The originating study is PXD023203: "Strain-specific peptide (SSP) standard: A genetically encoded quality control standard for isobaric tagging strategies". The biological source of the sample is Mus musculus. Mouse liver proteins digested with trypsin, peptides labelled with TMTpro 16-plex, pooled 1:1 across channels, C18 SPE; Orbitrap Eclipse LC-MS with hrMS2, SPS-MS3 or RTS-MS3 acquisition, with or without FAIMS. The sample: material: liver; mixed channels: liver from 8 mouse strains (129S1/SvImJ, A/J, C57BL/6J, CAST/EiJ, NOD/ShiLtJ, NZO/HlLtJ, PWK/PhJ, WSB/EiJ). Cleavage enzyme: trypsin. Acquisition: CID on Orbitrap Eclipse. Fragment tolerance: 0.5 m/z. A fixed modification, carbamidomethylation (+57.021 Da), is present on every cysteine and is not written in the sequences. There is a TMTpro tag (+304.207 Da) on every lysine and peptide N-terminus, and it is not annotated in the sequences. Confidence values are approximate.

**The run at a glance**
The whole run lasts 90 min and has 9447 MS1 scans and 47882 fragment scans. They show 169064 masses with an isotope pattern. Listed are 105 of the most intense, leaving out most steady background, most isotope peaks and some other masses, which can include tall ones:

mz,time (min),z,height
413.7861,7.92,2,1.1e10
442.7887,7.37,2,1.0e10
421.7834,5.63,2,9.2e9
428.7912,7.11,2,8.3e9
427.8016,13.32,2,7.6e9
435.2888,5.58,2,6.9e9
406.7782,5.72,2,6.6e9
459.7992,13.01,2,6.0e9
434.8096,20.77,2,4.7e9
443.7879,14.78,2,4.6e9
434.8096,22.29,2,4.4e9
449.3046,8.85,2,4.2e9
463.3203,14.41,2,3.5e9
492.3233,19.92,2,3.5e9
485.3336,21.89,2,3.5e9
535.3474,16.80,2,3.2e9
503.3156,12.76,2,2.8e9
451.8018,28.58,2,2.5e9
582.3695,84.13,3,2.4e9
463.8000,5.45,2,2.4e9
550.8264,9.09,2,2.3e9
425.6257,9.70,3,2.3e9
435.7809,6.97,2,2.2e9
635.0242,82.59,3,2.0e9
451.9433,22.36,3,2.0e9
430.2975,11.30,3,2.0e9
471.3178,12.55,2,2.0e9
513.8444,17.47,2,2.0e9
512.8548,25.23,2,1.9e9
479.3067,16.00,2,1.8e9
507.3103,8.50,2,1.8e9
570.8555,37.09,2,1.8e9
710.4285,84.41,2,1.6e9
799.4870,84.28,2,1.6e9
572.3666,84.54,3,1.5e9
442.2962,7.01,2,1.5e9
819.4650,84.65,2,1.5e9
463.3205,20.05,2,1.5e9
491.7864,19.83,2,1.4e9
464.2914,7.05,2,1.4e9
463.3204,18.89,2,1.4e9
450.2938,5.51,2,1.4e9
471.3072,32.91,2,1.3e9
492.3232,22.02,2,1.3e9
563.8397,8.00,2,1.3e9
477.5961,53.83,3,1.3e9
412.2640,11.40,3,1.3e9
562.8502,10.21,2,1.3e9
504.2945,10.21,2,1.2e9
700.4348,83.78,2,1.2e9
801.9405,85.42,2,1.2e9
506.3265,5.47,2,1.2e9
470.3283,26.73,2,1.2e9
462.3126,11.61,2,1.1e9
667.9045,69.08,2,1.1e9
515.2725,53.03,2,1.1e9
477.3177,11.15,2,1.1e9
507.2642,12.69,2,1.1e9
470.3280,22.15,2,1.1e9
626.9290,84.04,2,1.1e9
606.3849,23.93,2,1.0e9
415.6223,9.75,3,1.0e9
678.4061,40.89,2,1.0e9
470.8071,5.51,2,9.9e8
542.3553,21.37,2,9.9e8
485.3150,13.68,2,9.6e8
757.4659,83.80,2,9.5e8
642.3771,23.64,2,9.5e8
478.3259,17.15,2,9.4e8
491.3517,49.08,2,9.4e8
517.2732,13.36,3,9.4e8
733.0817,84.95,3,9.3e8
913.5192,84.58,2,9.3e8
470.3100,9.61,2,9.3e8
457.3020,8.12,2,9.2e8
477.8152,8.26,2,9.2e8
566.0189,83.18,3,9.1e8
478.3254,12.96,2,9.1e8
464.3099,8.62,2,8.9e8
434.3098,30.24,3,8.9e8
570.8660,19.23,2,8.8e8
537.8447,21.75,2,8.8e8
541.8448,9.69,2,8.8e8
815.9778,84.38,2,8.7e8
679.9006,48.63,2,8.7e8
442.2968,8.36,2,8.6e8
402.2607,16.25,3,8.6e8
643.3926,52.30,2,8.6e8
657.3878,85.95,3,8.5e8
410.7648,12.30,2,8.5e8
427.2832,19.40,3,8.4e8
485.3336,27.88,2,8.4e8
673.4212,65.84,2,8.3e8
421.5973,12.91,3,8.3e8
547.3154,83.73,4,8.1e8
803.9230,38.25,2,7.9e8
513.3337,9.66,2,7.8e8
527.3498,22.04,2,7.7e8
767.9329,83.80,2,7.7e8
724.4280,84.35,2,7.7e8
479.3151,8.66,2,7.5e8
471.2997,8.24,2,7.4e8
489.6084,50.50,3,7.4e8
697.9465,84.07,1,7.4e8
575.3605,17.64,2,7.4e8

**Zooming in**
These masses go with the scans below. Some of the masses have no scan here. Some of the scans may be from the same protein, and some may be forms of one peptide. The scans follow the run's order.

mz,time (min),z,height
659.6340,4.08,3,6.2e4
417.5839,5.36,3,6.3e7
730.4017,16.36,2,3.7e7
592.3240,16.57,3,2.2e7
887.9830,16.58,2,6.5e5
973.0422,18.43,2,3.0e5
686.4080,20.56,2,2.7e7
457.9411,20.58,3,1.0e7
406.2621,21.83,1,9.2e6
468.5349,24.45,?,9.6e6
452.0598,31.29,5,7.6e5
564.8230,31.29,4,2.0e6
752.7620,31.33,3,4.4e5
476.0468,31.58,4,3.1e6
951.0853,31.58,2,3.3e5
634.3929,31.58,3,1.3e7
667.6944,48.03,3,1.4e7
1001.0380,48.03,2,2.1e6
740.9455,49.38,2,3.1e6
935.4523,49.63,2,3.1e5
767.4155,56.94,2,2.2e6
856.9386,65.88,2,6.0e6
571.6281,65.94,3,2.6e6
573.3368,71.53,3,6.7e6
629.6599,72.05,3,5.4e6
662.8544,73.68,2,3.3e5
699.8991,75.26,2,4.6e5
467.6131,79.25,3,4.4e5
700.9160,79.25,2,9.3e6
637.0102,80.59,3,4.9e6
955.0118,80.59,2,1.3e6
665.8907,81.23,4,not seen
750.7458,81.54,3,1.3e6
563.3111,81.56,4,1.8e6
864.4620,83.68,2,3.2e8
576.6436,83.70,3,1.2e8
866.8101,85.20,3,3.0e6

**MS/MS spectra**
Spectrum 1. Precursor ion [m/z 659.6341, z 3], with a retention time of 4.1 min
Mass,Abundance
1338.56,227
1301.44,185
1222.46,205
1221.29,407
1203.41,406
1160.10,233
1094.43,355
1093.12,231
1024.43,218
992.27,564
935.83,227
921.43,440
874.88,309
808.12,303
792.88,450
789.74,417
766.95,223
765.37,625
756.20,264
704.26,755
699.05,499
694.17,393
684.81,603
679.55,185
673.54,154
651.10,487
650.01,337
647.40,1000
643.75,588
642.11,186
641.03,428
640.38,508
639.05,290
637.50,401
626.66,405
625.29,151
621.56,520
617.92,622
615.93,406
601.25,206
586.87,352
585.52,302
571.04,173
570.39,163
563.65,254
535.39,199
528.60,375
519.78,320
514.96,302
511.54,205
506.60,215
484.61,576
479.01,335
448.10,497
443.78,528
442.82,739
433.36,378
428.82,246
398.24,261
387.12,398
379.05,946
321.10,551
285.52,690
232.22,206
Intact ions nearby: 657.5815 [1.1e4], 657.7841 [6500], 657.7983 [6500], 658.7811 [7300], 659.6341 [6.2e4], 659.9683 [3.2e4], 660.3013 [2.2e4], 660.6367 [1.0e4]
Sequence: QHADQTANEDDSEGR
Probability: 0.99
Protein: Bile acid receptor (Nr1h4, Q60641)
Marked peaks:
  704.26 y13++
  442.82 b5++
  285.52 b2++
  765.37 b11++
  992.27 y9
  321.10 b3++
  448.10 y4
  921.43 y8
  1221.29 y11
  433.36 b1
  528.60 b7++
  585.52 b8++
  756.20 b4
  1093.12 y10
  232.22 y2
  1222.46 y11 13C
  570.39 b2

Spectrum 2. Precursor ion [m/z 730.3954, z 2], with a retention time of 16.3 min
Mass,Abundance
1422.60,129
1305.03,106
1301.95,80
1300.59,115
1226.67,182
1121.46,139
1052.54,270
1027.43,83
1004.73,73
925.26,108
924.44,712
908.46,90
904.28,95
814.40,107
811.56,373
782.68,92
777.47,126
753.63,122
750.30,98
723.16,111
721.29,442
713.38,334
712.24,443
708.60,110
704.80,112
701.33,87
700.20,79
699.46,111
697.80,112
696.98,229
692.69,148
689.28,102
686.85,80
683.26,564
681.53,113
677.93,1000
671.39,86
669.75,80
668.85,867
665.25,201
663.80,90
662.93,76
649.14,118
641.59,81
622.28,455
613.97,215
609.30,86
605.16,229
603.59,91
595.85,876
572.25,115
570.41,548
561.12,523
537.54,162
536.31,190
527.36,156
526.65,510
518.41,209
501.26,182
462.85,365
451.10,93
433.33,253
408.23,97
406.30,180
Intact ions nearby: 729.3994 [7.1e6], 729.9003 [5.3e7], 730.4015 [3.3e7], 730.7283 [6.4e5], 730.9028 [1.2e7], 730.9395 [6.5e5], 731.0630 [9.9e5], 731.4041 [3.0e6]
Sequence: QHLQIQSSQS
Probability: 0.99
Protein: Glycine N-acyltransferase (Glyat, Q91XE0) (or a close relative)
Marked peaks:
  677.93 b9++
  924.44 b5
  683.26 b3
  570.41 b2
  721.29 precursor-H2O++
  811.56 b4
  462.85 b5++
  1052.54 b6
  433.33 b1
  536.31 y5
  1226.67 b8
  777.47 y7
  649.14 y6
  925.26 b5 13C
  408.23 y4
  1027.43 y9

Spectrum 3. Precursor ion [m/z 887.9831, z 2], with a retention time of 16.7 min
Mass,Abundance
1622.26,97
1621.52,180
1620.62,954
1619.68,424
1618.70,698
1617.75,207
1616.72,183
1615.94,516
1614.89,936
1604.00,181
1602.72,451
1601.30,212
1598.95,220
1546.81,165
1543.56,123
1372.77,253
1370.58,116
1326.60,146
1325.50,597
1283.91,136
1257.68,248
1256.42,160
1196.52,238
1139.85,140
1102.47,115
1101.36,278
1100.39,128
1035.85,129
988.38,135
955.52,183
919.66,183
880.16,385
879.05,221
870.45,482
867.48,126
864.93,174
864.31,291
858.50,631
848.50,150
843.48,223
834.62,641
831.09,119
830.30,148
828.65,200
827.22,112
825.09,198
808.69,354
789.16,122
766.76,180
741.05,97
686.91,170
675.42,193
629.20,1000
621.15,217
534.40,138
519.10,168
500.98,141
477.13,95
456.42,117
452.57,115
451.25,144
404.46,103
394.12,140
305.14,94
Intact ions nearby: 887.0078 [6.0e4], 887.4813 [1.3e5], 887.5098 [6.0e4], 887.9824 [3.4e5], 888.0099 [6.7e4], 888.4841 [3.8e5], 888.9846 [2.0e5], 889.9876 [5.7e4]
Sequence: VDRNENYEK
Probability: 0.90
Protein: Fatty acid-binding protein, intestinal (Fabp2, P55050)
Marked peaks:
  629.20 y7++
  879.05 precursor-H2O++
  675.42 b3
  519.10 b2
  1256.42 y7
  451.25 y1
  1100.39 y6
  404.46 b1

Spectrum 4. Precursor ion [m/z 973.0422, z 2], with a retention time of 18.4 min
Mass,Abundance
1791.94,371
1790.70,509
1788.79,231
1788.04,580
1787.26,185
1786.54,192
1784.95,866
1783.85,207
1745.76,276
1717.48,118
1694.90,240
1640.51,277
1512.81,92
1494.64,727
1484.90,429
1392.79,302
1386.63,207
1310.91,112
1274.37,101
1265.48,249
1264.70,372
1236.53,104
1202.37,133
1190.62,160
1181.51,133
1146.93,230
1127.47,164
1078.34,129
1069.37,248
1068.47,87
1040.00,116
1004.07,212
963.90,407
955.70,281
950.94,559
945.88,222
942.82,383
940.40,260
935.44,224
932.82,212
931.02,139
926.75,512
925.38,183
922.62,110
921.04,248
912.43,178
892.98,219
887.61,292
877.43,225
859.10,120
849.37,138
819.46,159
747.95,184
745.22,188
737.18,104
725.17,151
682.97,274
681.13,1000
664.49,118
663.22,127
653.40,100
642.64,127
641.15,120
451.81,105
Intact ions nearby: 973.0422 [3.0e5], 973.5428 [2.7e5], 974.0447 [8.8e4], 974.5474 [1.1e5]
Sequence: RGYPVYSHTEK
Probability: 0.95
Protein: Glycine N-acyltransferase (Glyat, Q91XE0)
Marked peaks:
  681.13 y3 or b3
  1494.64 b10
  1484.90 y10
  963.90 precursor-H2O++
  1264.70 y8
  877.43 b5
  747.95 b10++
  1127.47 b7
  663.22 b3-H2O or y3-H2O
  664.49 b3-NH3 or y3-NH3
  653.40 a3
  1068.47 y6

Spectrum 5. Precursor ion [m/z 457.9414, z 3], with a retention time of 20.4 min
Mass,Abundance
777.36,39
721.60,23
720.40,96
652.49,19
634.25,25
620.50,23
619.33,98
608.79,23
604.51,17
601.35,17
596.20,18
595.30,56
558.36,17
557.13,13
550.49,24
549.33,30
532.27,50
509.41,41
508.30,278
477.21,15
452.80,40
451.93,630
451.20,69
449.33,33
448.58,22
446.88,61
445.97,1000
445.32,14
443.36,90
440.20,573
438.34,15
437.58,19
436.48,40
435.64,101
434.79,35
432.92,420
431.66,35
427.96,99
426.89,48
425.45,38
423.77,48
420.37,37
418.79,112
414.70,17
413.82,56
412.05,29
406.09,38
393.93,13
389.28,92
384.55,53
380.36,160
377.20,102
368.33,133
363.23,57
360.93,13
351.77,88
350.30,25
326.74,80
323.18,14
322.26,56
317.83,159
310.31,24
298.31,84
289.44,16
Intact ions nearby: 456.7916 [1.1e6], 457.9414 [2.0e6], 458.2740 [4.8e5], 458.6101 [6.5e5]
Sequence: NLSTGSGK
Probability: 0.99
Protein: Glycine N-acyltransferase (Glyat, Q91XE0)
Marked peaks:
  451.93 precursor-H2O+++
  432.92 b6++
  508.30 y2
  380.36 b5-H2O++
  317.83 y4-H2O++
  368.33 y5-H2O++
  377.20 y5++
  619.33 b3
  720.40 b4
  389.28 b5++
  351.77 b4-H2O++
  298.31 y3++
  326.74 y4++
  451.20 y1
  595.30 y3
  532.27 b2
  509.41 y2 13C
  777.36 b5
  620.50 b3 13C
  596.20 y3 13C

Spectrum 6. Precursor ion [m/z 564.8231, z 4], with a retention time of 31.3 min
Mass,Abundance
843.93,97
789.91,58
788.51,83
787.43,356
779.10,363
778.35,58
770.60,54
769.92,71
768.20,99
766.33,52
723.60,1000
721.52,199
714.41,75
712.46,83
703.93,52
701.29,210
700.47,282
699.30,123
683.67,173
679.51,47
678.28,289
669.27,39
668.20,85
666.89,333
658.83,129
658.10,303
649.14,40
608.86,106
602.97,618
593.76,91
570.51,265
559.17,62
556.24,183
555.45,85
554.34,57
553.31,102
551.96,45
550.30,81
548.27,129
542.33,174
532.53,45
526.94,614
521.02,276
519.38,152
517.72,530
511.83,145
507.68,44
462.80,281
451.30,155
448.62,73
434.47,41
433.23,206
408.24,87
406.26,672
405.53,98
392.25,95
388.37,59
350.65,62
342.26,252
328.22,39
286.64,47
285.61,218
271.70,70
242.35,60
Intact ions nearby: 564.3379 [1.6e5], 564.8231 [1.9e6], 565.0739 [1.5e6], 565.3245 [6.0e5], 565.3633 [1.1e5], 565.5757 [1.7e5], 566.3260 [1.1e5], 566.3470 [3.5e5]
Sequence: QHLQIQSSQSHLNK
Probability: 0.99
Protein: Glycine N-acyltransferase (Glyat, Q91XE0)
Marked peaks:
  723.60 y10++
  406.26 b4++
  602.97 y8++ or b13+++
  526.94 b6++ or b11+++
  787.43 y11++
  666.89 y9++
  678.28 y3 or b9++
  462.80 b5++
  570.51 b7++
  342.26 b3++
  285.61 b2++
  433.23 b1
  721.52 b10++
  542.33 a2
  451.30 y1
  548.27 y2-NH3
  608.86 y13+++
  553.31 b2-NH3
  843.93 y12++
  408.24 y4++
  712.46 b10-H2O++
  789.91 b11++

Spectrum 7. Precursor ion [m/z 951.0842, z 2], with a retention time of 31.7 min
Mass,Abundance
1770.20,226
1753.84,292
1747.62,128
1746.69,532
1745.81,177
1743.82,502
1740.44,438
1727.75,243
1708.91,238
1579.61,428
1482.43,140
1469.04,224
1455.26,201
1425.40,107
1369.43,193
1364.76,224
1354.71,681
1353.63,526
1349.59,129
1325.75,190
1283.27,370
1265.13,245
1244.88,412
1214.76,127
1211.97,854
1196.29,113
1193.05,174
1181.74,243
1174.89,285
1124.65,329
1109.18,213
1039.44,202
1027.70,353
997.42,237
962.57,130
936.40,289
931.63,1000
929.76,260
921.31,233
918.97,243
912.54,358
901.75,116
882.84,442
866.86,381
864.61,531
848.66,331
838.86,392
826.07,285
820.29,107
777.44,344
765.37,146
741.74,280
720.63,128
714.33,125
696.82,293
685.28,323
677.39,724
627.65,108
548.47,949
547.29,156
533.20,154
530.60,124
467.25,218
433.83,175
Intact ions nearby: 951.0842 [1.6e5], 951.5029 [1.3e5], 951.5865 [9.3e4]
Relative to scan 5, this peptide measures about 529.35 Da heavier. Recurring here: scan 5's b4 and b5. Moved by the same mass: that scan's y3 to 1124.65 (y5 here).
Sequence: NLSTGSGKPK
Probability: 0.99
Protein: Glycine N-acyltransferase (Glyat, Q91XE0)
Marked peaks:
  548.47 y2
  677.39 b8++
  864.61 b6
  1353.63 b8
  777.44 b5
  1124.65 y5
  685.28 y8++
  1181.74 y6
  921.31 b7
  962.57 y3-H2O
  720.63 b4

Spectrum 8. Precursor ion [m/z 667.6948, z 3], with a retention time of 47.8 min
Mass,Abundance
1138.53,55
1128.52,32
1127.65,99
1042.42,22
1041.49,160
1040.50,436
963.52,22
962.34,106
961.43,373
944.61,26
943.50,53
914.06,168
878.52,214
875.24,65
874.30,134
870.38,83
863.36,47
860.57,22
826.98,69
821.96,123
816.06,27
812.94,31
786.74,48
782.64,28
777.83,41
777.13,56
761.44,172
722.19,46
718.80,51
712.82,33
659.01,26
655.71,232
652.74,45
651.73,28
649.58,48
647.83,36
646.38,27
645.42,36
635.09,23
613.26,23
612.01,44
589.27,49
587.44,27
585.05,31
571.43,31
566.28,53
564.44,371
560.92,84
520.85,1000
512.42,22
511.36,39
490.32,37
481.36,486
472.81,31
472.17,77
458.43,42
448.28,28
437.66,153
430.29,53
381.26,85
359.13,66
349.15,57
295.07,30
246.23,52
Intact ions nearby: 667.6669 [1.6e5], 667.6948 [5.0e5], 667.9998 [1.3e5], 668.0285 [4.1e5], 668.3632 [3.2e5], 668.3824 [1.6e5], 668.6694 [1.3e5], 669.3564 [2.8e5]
Sequence: GQVGDLSPQQQEALAR
Probability: 0.99
Protein: SEC14-like protein 4 (Sec14l4, Q8R0F9)
Marked peaks:
  520.85 y9++
  481.36 b7++
  1040.50 y9
  961.43 b7
  564.44 y10++
  878.52 b14++
  761.44 b5
  914.06 b15++
  1041.49 y9 13C
  437.66 b6++
  874.30 b6
  821.96 b13++
  962.34 b7 13C
  1127.65 y10
  381.26 b5++
  359.13 y3
  875.24 b6 13C
  430.29 y4
  246.23 y2
  589.27 b3
  490.32 b2
  1128.52 y10 13C

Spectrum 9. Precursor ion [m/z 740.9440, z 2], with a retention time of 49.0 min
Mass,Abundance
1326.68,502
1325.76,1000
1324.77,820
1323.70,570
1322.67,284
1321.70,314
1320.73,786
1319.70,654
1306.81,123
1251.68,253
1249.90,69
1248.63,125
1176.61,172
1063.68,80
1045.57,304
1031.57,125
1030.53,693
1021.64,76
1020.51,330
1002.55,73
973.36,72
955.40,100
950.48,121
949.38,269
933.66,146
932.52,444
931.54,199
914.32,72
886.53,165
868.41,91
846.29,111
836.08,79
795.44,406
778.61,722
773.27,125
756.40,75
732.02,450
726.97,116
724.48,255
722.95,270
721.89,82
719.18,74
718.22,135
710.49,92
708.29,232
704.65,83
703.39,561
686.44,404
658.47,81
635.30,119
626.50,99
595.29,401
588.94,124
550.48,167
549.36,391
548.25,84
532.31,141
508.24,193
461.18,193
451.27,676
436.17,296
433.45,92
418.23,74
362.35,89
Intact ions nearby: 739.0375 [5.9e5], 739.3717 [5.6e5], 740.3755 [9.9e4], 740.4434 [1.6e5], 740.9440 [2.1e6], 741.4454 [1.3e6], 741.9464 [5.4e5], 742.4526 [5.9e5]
Sequence: MIHSLSGK
Probability: 0.99
Protein: Kynurenine 3-monooxygenase (Kmo, Q91WN4)
Marked peaks:
  1030.53 b7
  451.27 y1
  732.02 precursor-H2O++
  932.52 y6
  795.44 y5
  686.44 b3
  595.29 y3
  549.36 b2
  1045.57 y7
  436.17 b1
  708.29 y4
  508.24 y2
  550.48 b2 13C
  886.53 b5
  933.66 y6 13C
  532.31 b2-NH3
  773.27 b4
  1031.57 b7 13C
  955.40 b6-H2O
  868.41 b5-H2O
  658.47 a3
  756.40 b4-NH3
  1002.55 a7
  973.36 b6

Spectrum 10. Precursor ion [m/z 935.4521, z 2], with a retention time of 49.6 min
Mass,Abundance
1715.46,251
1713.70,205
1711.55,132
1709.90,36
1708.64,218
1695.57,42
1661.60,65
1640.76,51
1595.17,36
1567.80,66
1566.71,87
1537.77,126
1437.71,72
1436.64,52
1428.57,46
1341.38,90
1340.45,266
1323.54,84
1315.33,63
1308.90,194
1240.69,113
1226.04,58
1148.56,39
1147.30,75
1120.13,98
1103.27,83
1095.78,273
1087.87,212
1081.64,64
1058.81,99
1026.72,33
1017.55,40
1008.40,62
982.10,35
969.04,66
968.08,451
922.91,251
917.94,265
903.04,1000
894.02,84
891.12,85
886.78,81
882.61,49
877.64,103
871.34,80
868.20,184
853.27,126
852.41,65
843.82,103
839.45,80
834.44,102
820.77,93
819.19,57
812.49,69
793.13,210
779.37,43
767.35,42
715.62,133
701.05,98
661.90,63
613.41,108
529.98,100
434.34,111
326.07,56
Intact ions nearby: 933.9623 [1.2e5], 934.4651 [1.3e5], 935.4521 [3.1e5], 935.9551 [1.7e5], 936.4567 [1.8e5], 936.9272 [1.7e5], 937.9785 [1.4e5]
Sequence: EQYQDLQMPEER
Probability: 0.99
Protein: Plakophilin-2 (Pkp2, Q9CQ73)
Marked peaks:
  968.08 b5
  1340.45 b8
  853.27 b4
  434.34 b1
  529.98 y4
  1341.38 b8 13C
  1566.71 b10
  1323.54 b8-NH3
  1437.71 b9
  1567.80 b10 13C
  969.04 b5 13C
  1436.64 y11
  1695.57 b11

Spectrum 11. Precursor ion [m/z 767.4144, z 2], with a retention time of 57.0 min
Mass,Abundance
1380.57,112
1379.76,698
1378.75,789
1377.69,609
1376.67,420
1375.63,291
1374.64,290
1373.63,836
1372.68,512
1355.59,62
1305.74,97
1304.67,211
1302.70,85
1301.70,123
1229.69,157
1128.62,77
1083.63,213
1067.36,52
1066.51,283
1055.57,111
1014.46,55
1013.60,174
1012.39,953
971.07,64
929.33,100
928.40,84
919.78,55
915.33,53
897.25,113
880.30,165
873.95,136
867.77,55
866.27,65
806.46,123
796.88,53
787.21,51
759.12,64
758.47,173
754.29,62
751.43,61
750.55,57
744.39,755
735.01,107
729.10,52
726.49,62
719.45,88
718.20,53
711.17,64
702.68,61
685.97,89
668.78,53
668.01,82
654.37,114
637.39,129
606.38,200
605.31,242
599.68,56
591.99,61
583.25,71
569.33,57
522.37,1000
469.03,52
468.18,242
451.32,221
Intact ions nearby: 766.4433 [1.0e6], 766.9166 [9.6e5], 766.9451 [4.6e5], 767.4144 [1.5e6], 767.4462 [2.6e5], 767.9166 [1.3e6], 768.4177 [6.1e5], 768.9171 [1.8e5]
Sequence: YS[+27.9949]AGWDAK
Probability: 0.90
Protein: Retinol dehydrogenase 7 (Rdh7, O88451) (or a close relative)
Marked peaks:
  522.37 y2
  1012.39 b6
  1066.51 y7
  468.18 b1
  451.32 y1
  1083.63 b7
  758.47 precursor-H2O++
  637.39 y3
  806.46 y4-NH3
  654.37 b3
  583.25 b2
  1067.36 y7 13C
  469.03 b1 13C

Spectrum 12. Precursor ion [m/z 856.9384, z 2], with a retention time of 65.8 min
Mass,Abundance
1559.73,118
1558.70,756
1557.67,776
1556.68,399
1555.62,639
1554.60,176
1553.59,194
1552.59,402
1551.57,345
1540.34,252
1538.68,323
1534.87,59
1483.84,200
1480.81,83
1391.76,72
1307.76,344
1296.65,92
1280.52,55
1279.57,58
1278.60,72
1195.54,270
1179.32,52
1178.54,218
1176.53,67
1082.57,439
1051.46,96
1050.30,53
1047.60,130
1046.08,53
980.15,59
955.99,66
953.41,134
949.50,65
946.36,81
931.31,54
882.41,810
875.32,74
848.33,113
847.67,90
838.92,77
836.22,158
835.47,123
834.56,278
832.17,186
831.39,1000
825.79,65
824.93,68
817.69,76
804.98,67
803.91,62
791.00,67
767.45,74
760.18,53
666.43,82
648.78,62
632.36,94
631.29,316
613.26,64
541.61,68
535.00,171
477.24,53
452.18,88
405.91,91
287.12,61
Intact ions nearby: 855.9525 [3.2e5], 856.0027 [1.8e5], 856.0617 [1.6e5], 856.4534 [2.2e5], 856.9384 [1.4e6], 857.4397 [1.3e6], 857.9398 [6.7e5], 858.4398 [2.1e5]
Sequence: TEMTDAELTIER
Probability: 0.99
Protein: 17-beta-hydroxysteroid dehydrogenase type 6 (Hsd17b6, Q9R092)
Marked peaks:
  831.39 y7
  882.41 b5
  1082.57 b7
  1307.76 y11
  1538.68 b11
  631.29 y5
  1195.54 b8
  1178.54 y10
  953.41 b6
  1047.60 y9
  632.36 y5 13C
  1296.65 b9
  847.67 precursor-H2O++
  666.43 b3
  946.36 y8
  767.45 b4
  1391.76 b10-H2O
  1278.60 b9-H2O
  613.26 y5-H2O
  287.12 y2-NH3

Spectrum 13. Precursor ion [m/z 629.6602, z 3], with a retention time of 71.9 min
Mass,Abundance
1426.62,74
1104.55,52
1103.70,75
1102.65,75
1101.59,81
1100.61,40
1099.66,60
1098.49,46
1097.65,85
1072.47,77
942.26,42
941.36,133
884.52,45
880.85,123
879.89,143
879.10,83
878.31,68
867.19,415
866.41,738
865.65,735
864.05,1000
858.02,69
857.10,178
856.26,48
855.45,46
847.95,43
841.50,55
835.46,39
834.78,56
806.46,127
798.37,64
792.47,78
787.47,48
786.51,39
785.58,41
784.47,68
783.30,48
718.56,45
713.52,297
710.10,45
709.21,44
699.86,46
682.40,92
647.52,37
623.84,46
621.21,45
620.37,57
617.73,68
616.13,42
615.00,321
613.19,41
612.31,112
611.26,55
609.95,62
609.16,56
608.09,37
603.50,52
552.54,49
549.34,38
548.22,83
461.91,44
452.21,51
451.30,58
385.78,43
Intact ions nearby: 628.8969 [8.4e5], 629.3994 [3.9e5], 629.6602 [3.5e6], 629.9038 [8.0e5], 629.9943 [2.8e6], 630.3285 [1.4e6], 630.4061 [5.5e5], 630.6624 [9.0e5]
Sequence: RPAWMGTTGYWTR
Probability: 0.99
Protein: Kynurenine 3-monooxygenase (Kmo, Q91WN4)
Marked peaks:
  713.52 b10++
  857.10 b12++
  941.36 y8
  806.46 b11++
  612.31 b3-NH3
  682.40 y5
  1072.47 y9
  1426.62 y12
  603.50 b8++
  783.30 y6
  884.52 y7
  942.26 y8 13C
  613.19 b3-NH3 13C

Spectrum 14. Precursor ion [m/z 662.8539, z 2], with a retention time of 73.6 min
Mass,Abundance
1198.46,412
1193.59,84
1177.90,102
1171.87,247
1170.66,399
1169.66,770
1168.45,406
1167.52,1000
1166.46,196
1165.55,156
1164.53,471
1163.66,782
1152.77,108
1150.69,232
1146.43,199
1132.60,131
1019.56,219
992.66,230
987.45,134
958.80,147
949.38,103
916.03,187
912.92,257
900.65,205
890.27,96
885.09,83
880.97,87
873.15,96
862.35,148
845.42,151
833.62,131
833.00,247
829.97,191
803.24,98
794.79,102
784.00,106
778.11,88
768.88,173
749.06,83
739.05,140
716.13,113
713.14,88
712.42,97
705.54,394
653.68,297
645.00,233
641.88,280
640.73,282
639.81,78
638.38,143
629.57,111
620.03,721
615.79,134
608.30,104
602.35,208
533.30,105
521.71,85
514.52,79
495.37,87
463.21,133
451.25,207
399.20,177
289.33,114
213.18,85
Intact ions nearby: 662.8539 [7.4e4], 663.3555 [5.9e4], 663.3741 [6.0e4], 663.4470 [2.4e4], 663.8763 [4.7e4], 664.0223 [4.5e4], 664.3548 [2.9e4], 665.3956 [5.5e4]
Sequence: GTLEQWMR
Probability: 0.99
Protein: Interferon-induced, double-stranded RNA-activated protein kinase (Eif2ak2, Q03963)
Marked peaks:
  620.03 y4
  705.54 b4
  1150.69 b7
  1019.56 b6
  845.42 y6-NH3
  862.35 y6
  463.21 b2
  1132.60 b7-H2O
  833.62 b5

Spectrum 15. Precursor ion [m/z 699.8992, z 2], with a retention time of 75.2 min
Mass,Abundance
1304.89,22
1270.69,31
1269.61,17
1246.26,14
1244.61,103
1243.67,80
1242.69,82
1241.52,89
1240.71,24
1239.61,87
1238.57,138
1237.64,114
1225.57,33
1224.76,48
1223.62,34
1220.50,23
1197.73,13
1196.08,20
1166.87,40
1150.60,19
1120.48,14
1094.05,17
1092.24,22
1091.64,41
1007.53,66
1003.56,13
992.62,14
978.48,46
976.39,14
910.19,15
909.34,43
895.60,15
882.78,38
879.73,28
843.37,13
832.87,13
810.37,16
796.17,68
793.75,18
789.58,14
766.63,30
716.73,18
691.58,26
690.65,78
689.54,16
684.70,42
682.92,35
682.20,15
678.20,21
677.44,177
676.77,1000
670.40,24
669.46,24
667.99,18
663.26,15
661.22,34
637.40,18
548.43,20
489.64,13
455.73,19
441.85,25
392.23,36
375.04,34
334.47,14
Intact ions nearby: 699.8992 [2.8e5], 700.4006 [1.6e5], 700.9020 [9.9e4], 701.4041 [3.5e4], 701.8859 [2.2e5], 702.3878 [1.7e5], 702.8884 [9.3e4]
Sequence: SQYILSIS[+27.9949]R
Probability: 0.30
Alternatives: SQYILS[+27.9949]ISR 0.05
Same sequence; the site is what is uncertain.
Protein: Kynurenine 3-monooxygenase (Kmo, Q91WN4), if the peptide is right
Marked peaks, assuming the first:
  796.17 b4
  1007.53 y8
  1224.76 b8
  978.48 b6-H2O
  909.34 b5
  1091.64 b7-H2O
  392.23 b1
  1225.57 b8 13C
  910.19 b5 13C

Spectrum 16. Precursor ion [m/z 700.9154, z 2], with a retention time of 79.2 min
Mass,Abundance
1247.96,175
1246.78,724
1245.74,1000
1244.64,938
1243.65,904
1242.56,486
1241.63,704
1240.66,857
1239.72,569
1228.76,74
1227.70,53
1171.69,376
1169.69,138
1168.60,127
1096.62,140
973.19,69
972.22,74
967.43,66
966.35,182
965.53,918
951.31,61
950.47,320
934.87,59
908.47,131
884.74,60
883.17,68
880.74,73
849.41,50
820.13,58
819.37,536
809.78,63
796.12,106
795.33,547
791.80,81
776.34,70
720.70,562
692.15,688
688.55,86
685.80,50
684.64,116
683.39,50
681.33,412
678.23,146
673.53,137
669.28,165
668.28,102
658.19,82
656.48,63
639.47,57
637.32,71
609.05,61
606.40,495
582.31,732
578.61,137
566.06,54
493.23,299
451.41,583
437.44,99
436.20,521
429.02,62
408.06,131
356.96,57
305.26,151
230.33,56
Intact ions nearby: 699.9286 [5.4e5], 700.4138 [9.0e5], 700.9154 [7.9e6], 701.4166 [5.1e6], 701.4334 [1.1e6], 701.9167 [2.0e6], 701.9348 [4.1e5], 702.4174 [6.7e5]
Sequence: MGINVMK
Probability: 0.99
Protein: Fatty acid-binding protein, intestinal (Fabp2, P55050)
Marked peaks:
  965.53 y6
  582.31 y2
  692.15 precursor-H2O++
  451.41 y1
  795.33 y4
  819.37 b5
  436.20 b1
  606.40 b3
  681.33 y3
  950.47 b6
  493.23 b2
  966.35 y6 13C
  908.47 y5
  408.06 a1
  951.31 b6 13C

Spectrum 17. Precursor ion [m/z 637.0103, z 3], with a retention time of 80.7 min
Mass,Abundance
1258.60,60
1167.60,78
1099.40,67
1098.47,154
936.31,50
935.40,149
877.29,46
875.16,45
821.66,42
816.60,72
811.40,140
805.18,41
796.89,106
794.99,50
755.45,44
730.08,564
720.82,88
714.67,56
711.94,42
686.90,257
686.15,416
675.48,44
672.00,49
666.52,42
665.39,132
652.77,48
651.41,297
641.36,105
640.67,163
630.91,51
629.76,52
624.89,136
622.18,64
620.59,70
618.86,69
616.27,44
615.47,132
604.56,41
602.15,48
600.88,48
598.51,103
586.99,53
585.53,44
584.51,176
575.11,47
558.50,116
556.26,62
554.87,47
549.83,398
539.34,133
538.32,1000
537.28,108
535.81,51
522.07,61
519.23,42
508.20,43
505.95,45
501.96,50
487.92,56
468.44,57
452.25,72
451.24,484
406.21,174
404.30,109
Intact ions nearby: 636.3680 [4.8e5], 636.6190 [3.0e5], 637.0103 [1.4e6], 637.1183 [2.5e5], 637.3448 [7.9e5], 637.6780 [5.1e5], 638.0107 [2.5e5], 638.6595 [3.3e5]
Sequence: VSLCGGGYCISK
Probability: 0.99
Protein: Retinol dehydrogenase 7 (Rdh7, O88451)
Marked peaks:
  538.32 y2
  730.08 b11++
  451.24 y1
  686.15 b10++
  549.83 b8++
  651.41 y3
  406.21 y4++
  1098.47 b8
  935.40 b7
  811.40 y4
  539.34 y2 13C
  404.30 b1
  720.82 b11-H2O++
  452.25 y1 13C
  1099.40 b8 13C
  1258.60 b9
  629.76 b9++
  936.31 b7 13C

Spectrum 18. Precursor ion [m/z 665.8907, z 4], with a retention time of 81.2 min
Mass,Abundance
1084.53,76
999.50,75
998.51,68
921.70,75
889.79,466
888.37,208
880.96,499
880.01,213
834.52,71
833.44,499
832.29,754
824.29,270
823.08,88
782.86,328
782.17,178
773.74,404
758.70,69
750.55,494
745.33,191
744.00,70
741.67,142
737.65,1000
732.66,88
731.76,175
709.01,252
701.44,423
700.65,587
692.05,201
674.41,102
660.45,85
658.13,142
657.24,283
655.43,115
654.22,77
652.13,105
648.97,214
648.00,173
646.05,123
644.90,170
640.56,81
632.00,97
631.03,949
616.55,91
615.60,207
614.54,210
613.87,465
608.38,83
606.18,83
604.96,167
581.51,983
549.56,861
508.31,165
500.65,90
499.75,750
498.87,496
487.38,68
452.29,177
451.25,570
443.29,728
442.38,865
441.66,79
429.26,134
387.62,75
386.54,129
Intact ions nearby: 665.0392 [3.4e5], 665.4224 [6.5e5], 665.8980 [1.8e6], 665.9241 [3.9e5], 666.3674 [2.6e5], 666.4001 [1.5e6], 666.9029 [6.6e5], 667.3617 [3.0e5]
Sequence: HSENILYVSSETIKK
Probability: 0.99
Protein: Glycine N-acyltransferase (Glyat, Q91XE0)
Marked peaks:
  737.65 b14+++
  581.51 b7++
  631.03 b8++
  442.38 b1 or y2++
  549.56 y4++
  832.29 y9++
  499.75 b6++
  451.25 y1
  498.87 y3++
  750.55 y8++
  889.79 b13++
  613.87 y5++
  782.86 b11++
  709.01 b10-H2O++
  452.29 y1 13C
  674.41 b9++
  998.51 b6

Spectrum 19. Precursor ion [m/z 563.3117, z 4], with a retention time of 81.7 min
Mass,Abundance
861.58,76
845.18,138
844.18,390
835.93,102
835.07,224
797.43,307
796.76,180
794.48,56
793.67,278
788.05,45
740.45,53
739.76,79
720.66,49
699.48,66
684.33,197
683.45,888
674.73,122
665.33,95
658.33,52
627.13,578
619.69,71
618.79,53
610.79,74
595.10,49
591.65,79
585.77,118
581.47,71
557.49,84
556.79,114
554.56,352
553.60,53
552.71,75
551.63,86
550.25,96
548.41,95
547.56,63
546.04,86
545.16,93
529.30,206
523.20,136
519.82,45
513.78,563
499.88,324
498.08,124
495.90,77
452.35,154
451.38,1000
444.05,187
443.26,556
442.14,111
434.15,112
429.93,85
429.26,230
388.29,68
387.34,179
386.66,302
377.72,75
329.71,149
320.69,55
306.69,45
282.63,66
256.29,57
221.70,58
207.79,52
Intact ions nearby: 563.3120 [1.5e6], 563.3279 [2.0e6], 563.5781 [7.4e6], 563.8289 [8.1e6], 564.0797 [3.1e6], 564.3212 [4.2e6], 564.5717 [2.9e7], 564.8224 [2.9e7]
Against scan 18, this peptide measures about 410.32 Da lighter. Shared peaks include that scan's b6++, b7++ and y1. Shifted by that mass, divided by the ion's charge: scan 18's y8++ to 545.16 (y7++ here), y9++ to 627.13 (y8++ here).
Sequence: HSENILYVSSETIK plus a sodium ion in place of a proton (+21.982 Da), site not determined
Probability: 0.90
Protein: Glycine N-acyltransferase (Glyat, Q91XE0)
Marked peaks:
  451.38 y1
  683.45 y9++
  627.13 y8++
  443.26 b5++
  844.18 b12++
  499.88 b6++
  797.43 y11++
  386.66 b4++
  793.67 b11++
  835.07 b12-H2O++
  529.30 b2
  452.35 y1 13C
  329.71 b3++
  442.14 b1
  665.33 y3 or b9-H2O++
  545.16 y7++
  495.90 y6++
  861.58 y12++
  581.47 b7++
  221.70 b1++
  658.33 b3

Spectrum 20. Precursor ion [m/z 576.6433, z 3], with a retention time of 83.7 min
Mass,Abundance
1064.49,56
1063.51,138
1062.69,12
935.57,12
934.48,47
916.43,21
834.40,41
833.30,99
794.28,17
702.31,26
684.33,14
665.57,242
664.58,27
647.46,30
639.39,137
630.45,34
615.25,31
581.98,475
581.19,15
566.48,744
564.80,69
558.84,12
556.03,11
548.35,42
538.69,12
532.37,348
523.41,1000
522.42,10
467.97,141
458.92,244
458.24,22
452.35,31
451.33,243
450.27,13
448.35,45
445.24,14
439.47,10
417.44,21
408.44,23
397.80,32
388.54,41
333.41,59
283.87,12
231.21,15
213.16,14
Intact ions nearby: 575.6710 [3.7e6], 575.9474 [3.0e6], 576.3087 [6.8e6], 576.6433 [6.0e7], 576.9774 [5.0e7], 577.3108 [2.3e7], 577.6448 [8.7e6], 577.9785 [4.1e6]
Sequence: YFSMTEVDK
Probability: 0.99
Protein: Arginase-1 (Arg1, Q61176)
Marked peaks:
  523.41 b6-H2O++
  566.48 y2
  581.98 b7++
  532.37 b6++
  458.92 b5-H2O++
  451.33 y1
  665.57 y3
  467.97 b5++
  1063.51 b6
  639.39 b8++
  833.30 b4
  333.41 y3++
  1064.49 b6 13C
  934.48 b5
  448.35 y5++
  834.40 b4 13C
  630.45 b8-H2O++
  397.80 y4++
  452.35 y1 13C
  615.25 b2
  647.46 y3-H2O
  702.31 b3
  408.44 b4-H2O++
  916.43 b5-H2O
  417.44 b4++
  935.57 b5 13C

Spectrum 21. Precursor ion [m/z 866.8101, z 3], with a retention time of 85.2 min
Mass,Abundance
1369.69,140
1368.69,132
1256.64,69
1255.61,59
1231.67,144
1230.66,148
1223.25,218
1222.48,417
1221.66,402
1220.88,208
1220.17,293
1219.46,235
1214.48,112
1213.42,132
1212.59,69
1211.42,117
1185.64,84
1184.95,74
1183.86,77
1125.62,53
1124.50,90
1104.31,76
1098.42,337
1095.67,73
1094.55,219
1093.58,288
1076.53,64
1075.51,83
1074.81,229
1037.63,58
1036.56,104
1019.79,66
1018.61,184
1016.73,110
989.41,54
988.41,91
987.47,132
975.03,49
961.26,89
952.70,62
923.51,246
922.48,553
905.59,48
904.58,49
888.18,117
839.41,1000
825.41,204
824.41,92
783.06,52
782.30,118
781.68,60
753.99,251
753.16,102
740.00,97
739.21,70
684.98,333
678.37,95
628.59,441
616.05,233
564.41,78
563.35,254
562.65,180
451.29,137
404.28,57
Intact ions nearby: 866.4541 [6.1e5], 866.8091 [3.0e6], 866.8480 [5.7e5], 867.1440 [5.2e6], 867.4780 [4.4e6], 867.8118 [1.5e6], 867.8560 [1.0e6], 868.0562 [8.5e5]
Sequence: VYGTVYHMIHGNPFNLK
Probability: 0.99
Protein: Glycine N-acyltransferase (Glyat, Q91XE0)
Marked peaks:
  839.41 b12++
  922.48 y5
  628.59 b8++
  1098.42 y16++
  684.98 b9++
  1093.58 y7
  923.51 y5 13C
  616.05 y8++
  1074.81 b16++
  1094.55 y7 13C
  825.41 y4
  1230.66 y8
  1231.67 y8 13C
  1369.69 b9 13C
  451.29 y1
  987.47 b6
  1368.69 b9
  782.30 b11++
  888.18 y12++
  1016.73 y15++
  1036.56 y6
  678.37 y3
  824.41 b5
  988.41 b6 13C
  1124.50 b7
  961.26 b14++
  1075.51 y7-H2O
  1255.61 b8
  1037.63 y6 13C
  404.28 b1
  1125.62 b7 13C
  904.58 y5-H2O

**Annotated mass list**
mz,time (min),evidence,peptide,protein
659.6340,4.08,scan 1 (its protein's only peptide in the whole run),QHADQTANEDDSEGR,Nr1h4 (rests on one peptide)
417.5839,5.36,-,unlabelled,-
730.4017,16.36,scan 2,QHLQIQSSQS,Glyat (or a close relative)
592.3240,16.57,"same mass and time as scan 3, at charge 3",VDRNENYEK,Fabp2
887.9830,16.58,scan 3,VDRNENYEK,Fabp2
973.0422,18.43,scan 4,RGYPVYSHTEK,Glyat
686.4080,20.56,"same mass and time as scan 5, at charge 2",NLSTGSGK,Glyat
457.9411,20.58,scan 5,NLSTGSGK,Glyat
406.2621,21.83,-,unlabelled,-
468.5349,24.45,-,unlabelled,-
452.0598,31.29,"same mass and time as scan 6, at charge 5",QHLQIQSSQSHLNK,Glyat
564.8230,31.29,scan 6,QHLQIQSSQSHLNK,Glyat
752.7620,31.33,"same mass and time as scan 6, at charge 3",QHLQIQSSQSHLNK,Glyat
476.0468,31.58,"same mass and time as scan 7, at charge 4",NLSTGSGKPK,Glyat
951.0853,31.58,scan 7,NLSTGSGKPK,Glyat
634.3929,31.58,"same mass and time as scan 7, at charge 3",NLSTGSGKPK,Glyat
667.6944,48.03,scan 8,GQVGDLSPQQQEALAR,Sec14l4
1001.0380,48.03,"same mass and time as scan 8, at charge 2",GQVGDLSPQQQEALAR,Sec14l4
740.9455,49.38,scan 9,MIHSLSGK,Kmo
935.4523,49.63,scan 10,EQYQDLQMPEER,Pkp2
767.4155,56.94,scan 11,YS[+27.9949]AGWDAK,Rdh7 (or a close relative)
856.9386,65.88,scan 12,TEMTDAELTIER,Hsd17b6
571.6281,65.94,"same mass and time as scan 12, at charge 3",TEMTDAELTIER,Hsd17b6
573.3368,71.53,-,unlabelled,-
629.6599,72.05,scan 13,RPAWMGTTGYWTR,Kmo
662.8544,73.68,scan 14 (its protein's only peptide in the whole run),GTLEQWMR,Eif2ak2 (rests on one peptide)
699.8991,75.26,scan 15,SQYILSIS[+27.9949]R (only a guess),"Kmo, if the peptide is right"
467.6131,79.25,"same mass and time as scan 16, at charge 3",MGINVMK,Fabp2
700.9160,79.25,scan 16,MGINVMK,Fabp2
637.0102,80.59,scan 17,VSLCGGGYCISK,Rdh7
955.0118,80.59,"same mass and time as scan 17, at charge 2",VSLCGGGYCISK,Rdh7
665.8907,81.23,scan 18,HSENILYVSSETIKK,Glyat
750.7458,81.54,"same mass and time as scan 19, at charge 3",HSENILYVSSETIK + a sodium ion in place of a proton (+21.982 Da) (site open),Glyat
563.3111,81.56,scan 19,"HSENILYVSSETIK plus a sodium ion in place of a proton (+21.982 Da), site not determined",Glyat
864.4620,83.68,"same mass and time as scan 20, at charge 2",YFSMTEVDK,Arg1
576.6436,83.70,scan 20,YFSMTEVDK,Arg1
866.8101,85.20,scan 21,VYGTVYHMIHGNPFNLK,Glyat

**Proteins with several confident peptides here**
- Scans 2, 4, 5, 6, 7, 18, 19 and 21: 8 peptides of Glycine N-acyltransferase (Glyat, Q91XE0). These scans cover residues 28-44, 100-113, 128-142, 152-161 and 257-267 of its 296 residues. 1 of the peptides could also come from a close relative.
- Scans 3 and 16: 2 peptides of Fatty acid-binding protein, intestinal (Fabp2, P55050). These scans cover residues 9-17 and 22-28 of its 132 residues.
- Scans 9 and 13: 2 peptides of Kynurenine 3-monooxygenase (Kmo, Q91WN4). These scans cover residues 86-93 and 455-467 of its 479 residues. Scan 15 may belong here too.
- Scans 11 and 17: 2 peptides of Retinol dehydrogenase 7 (Rdh7, O88451). These scans cover residues 168-179 and 280-287 of its 316 residues. 1 of the peptides could also come from a close relative.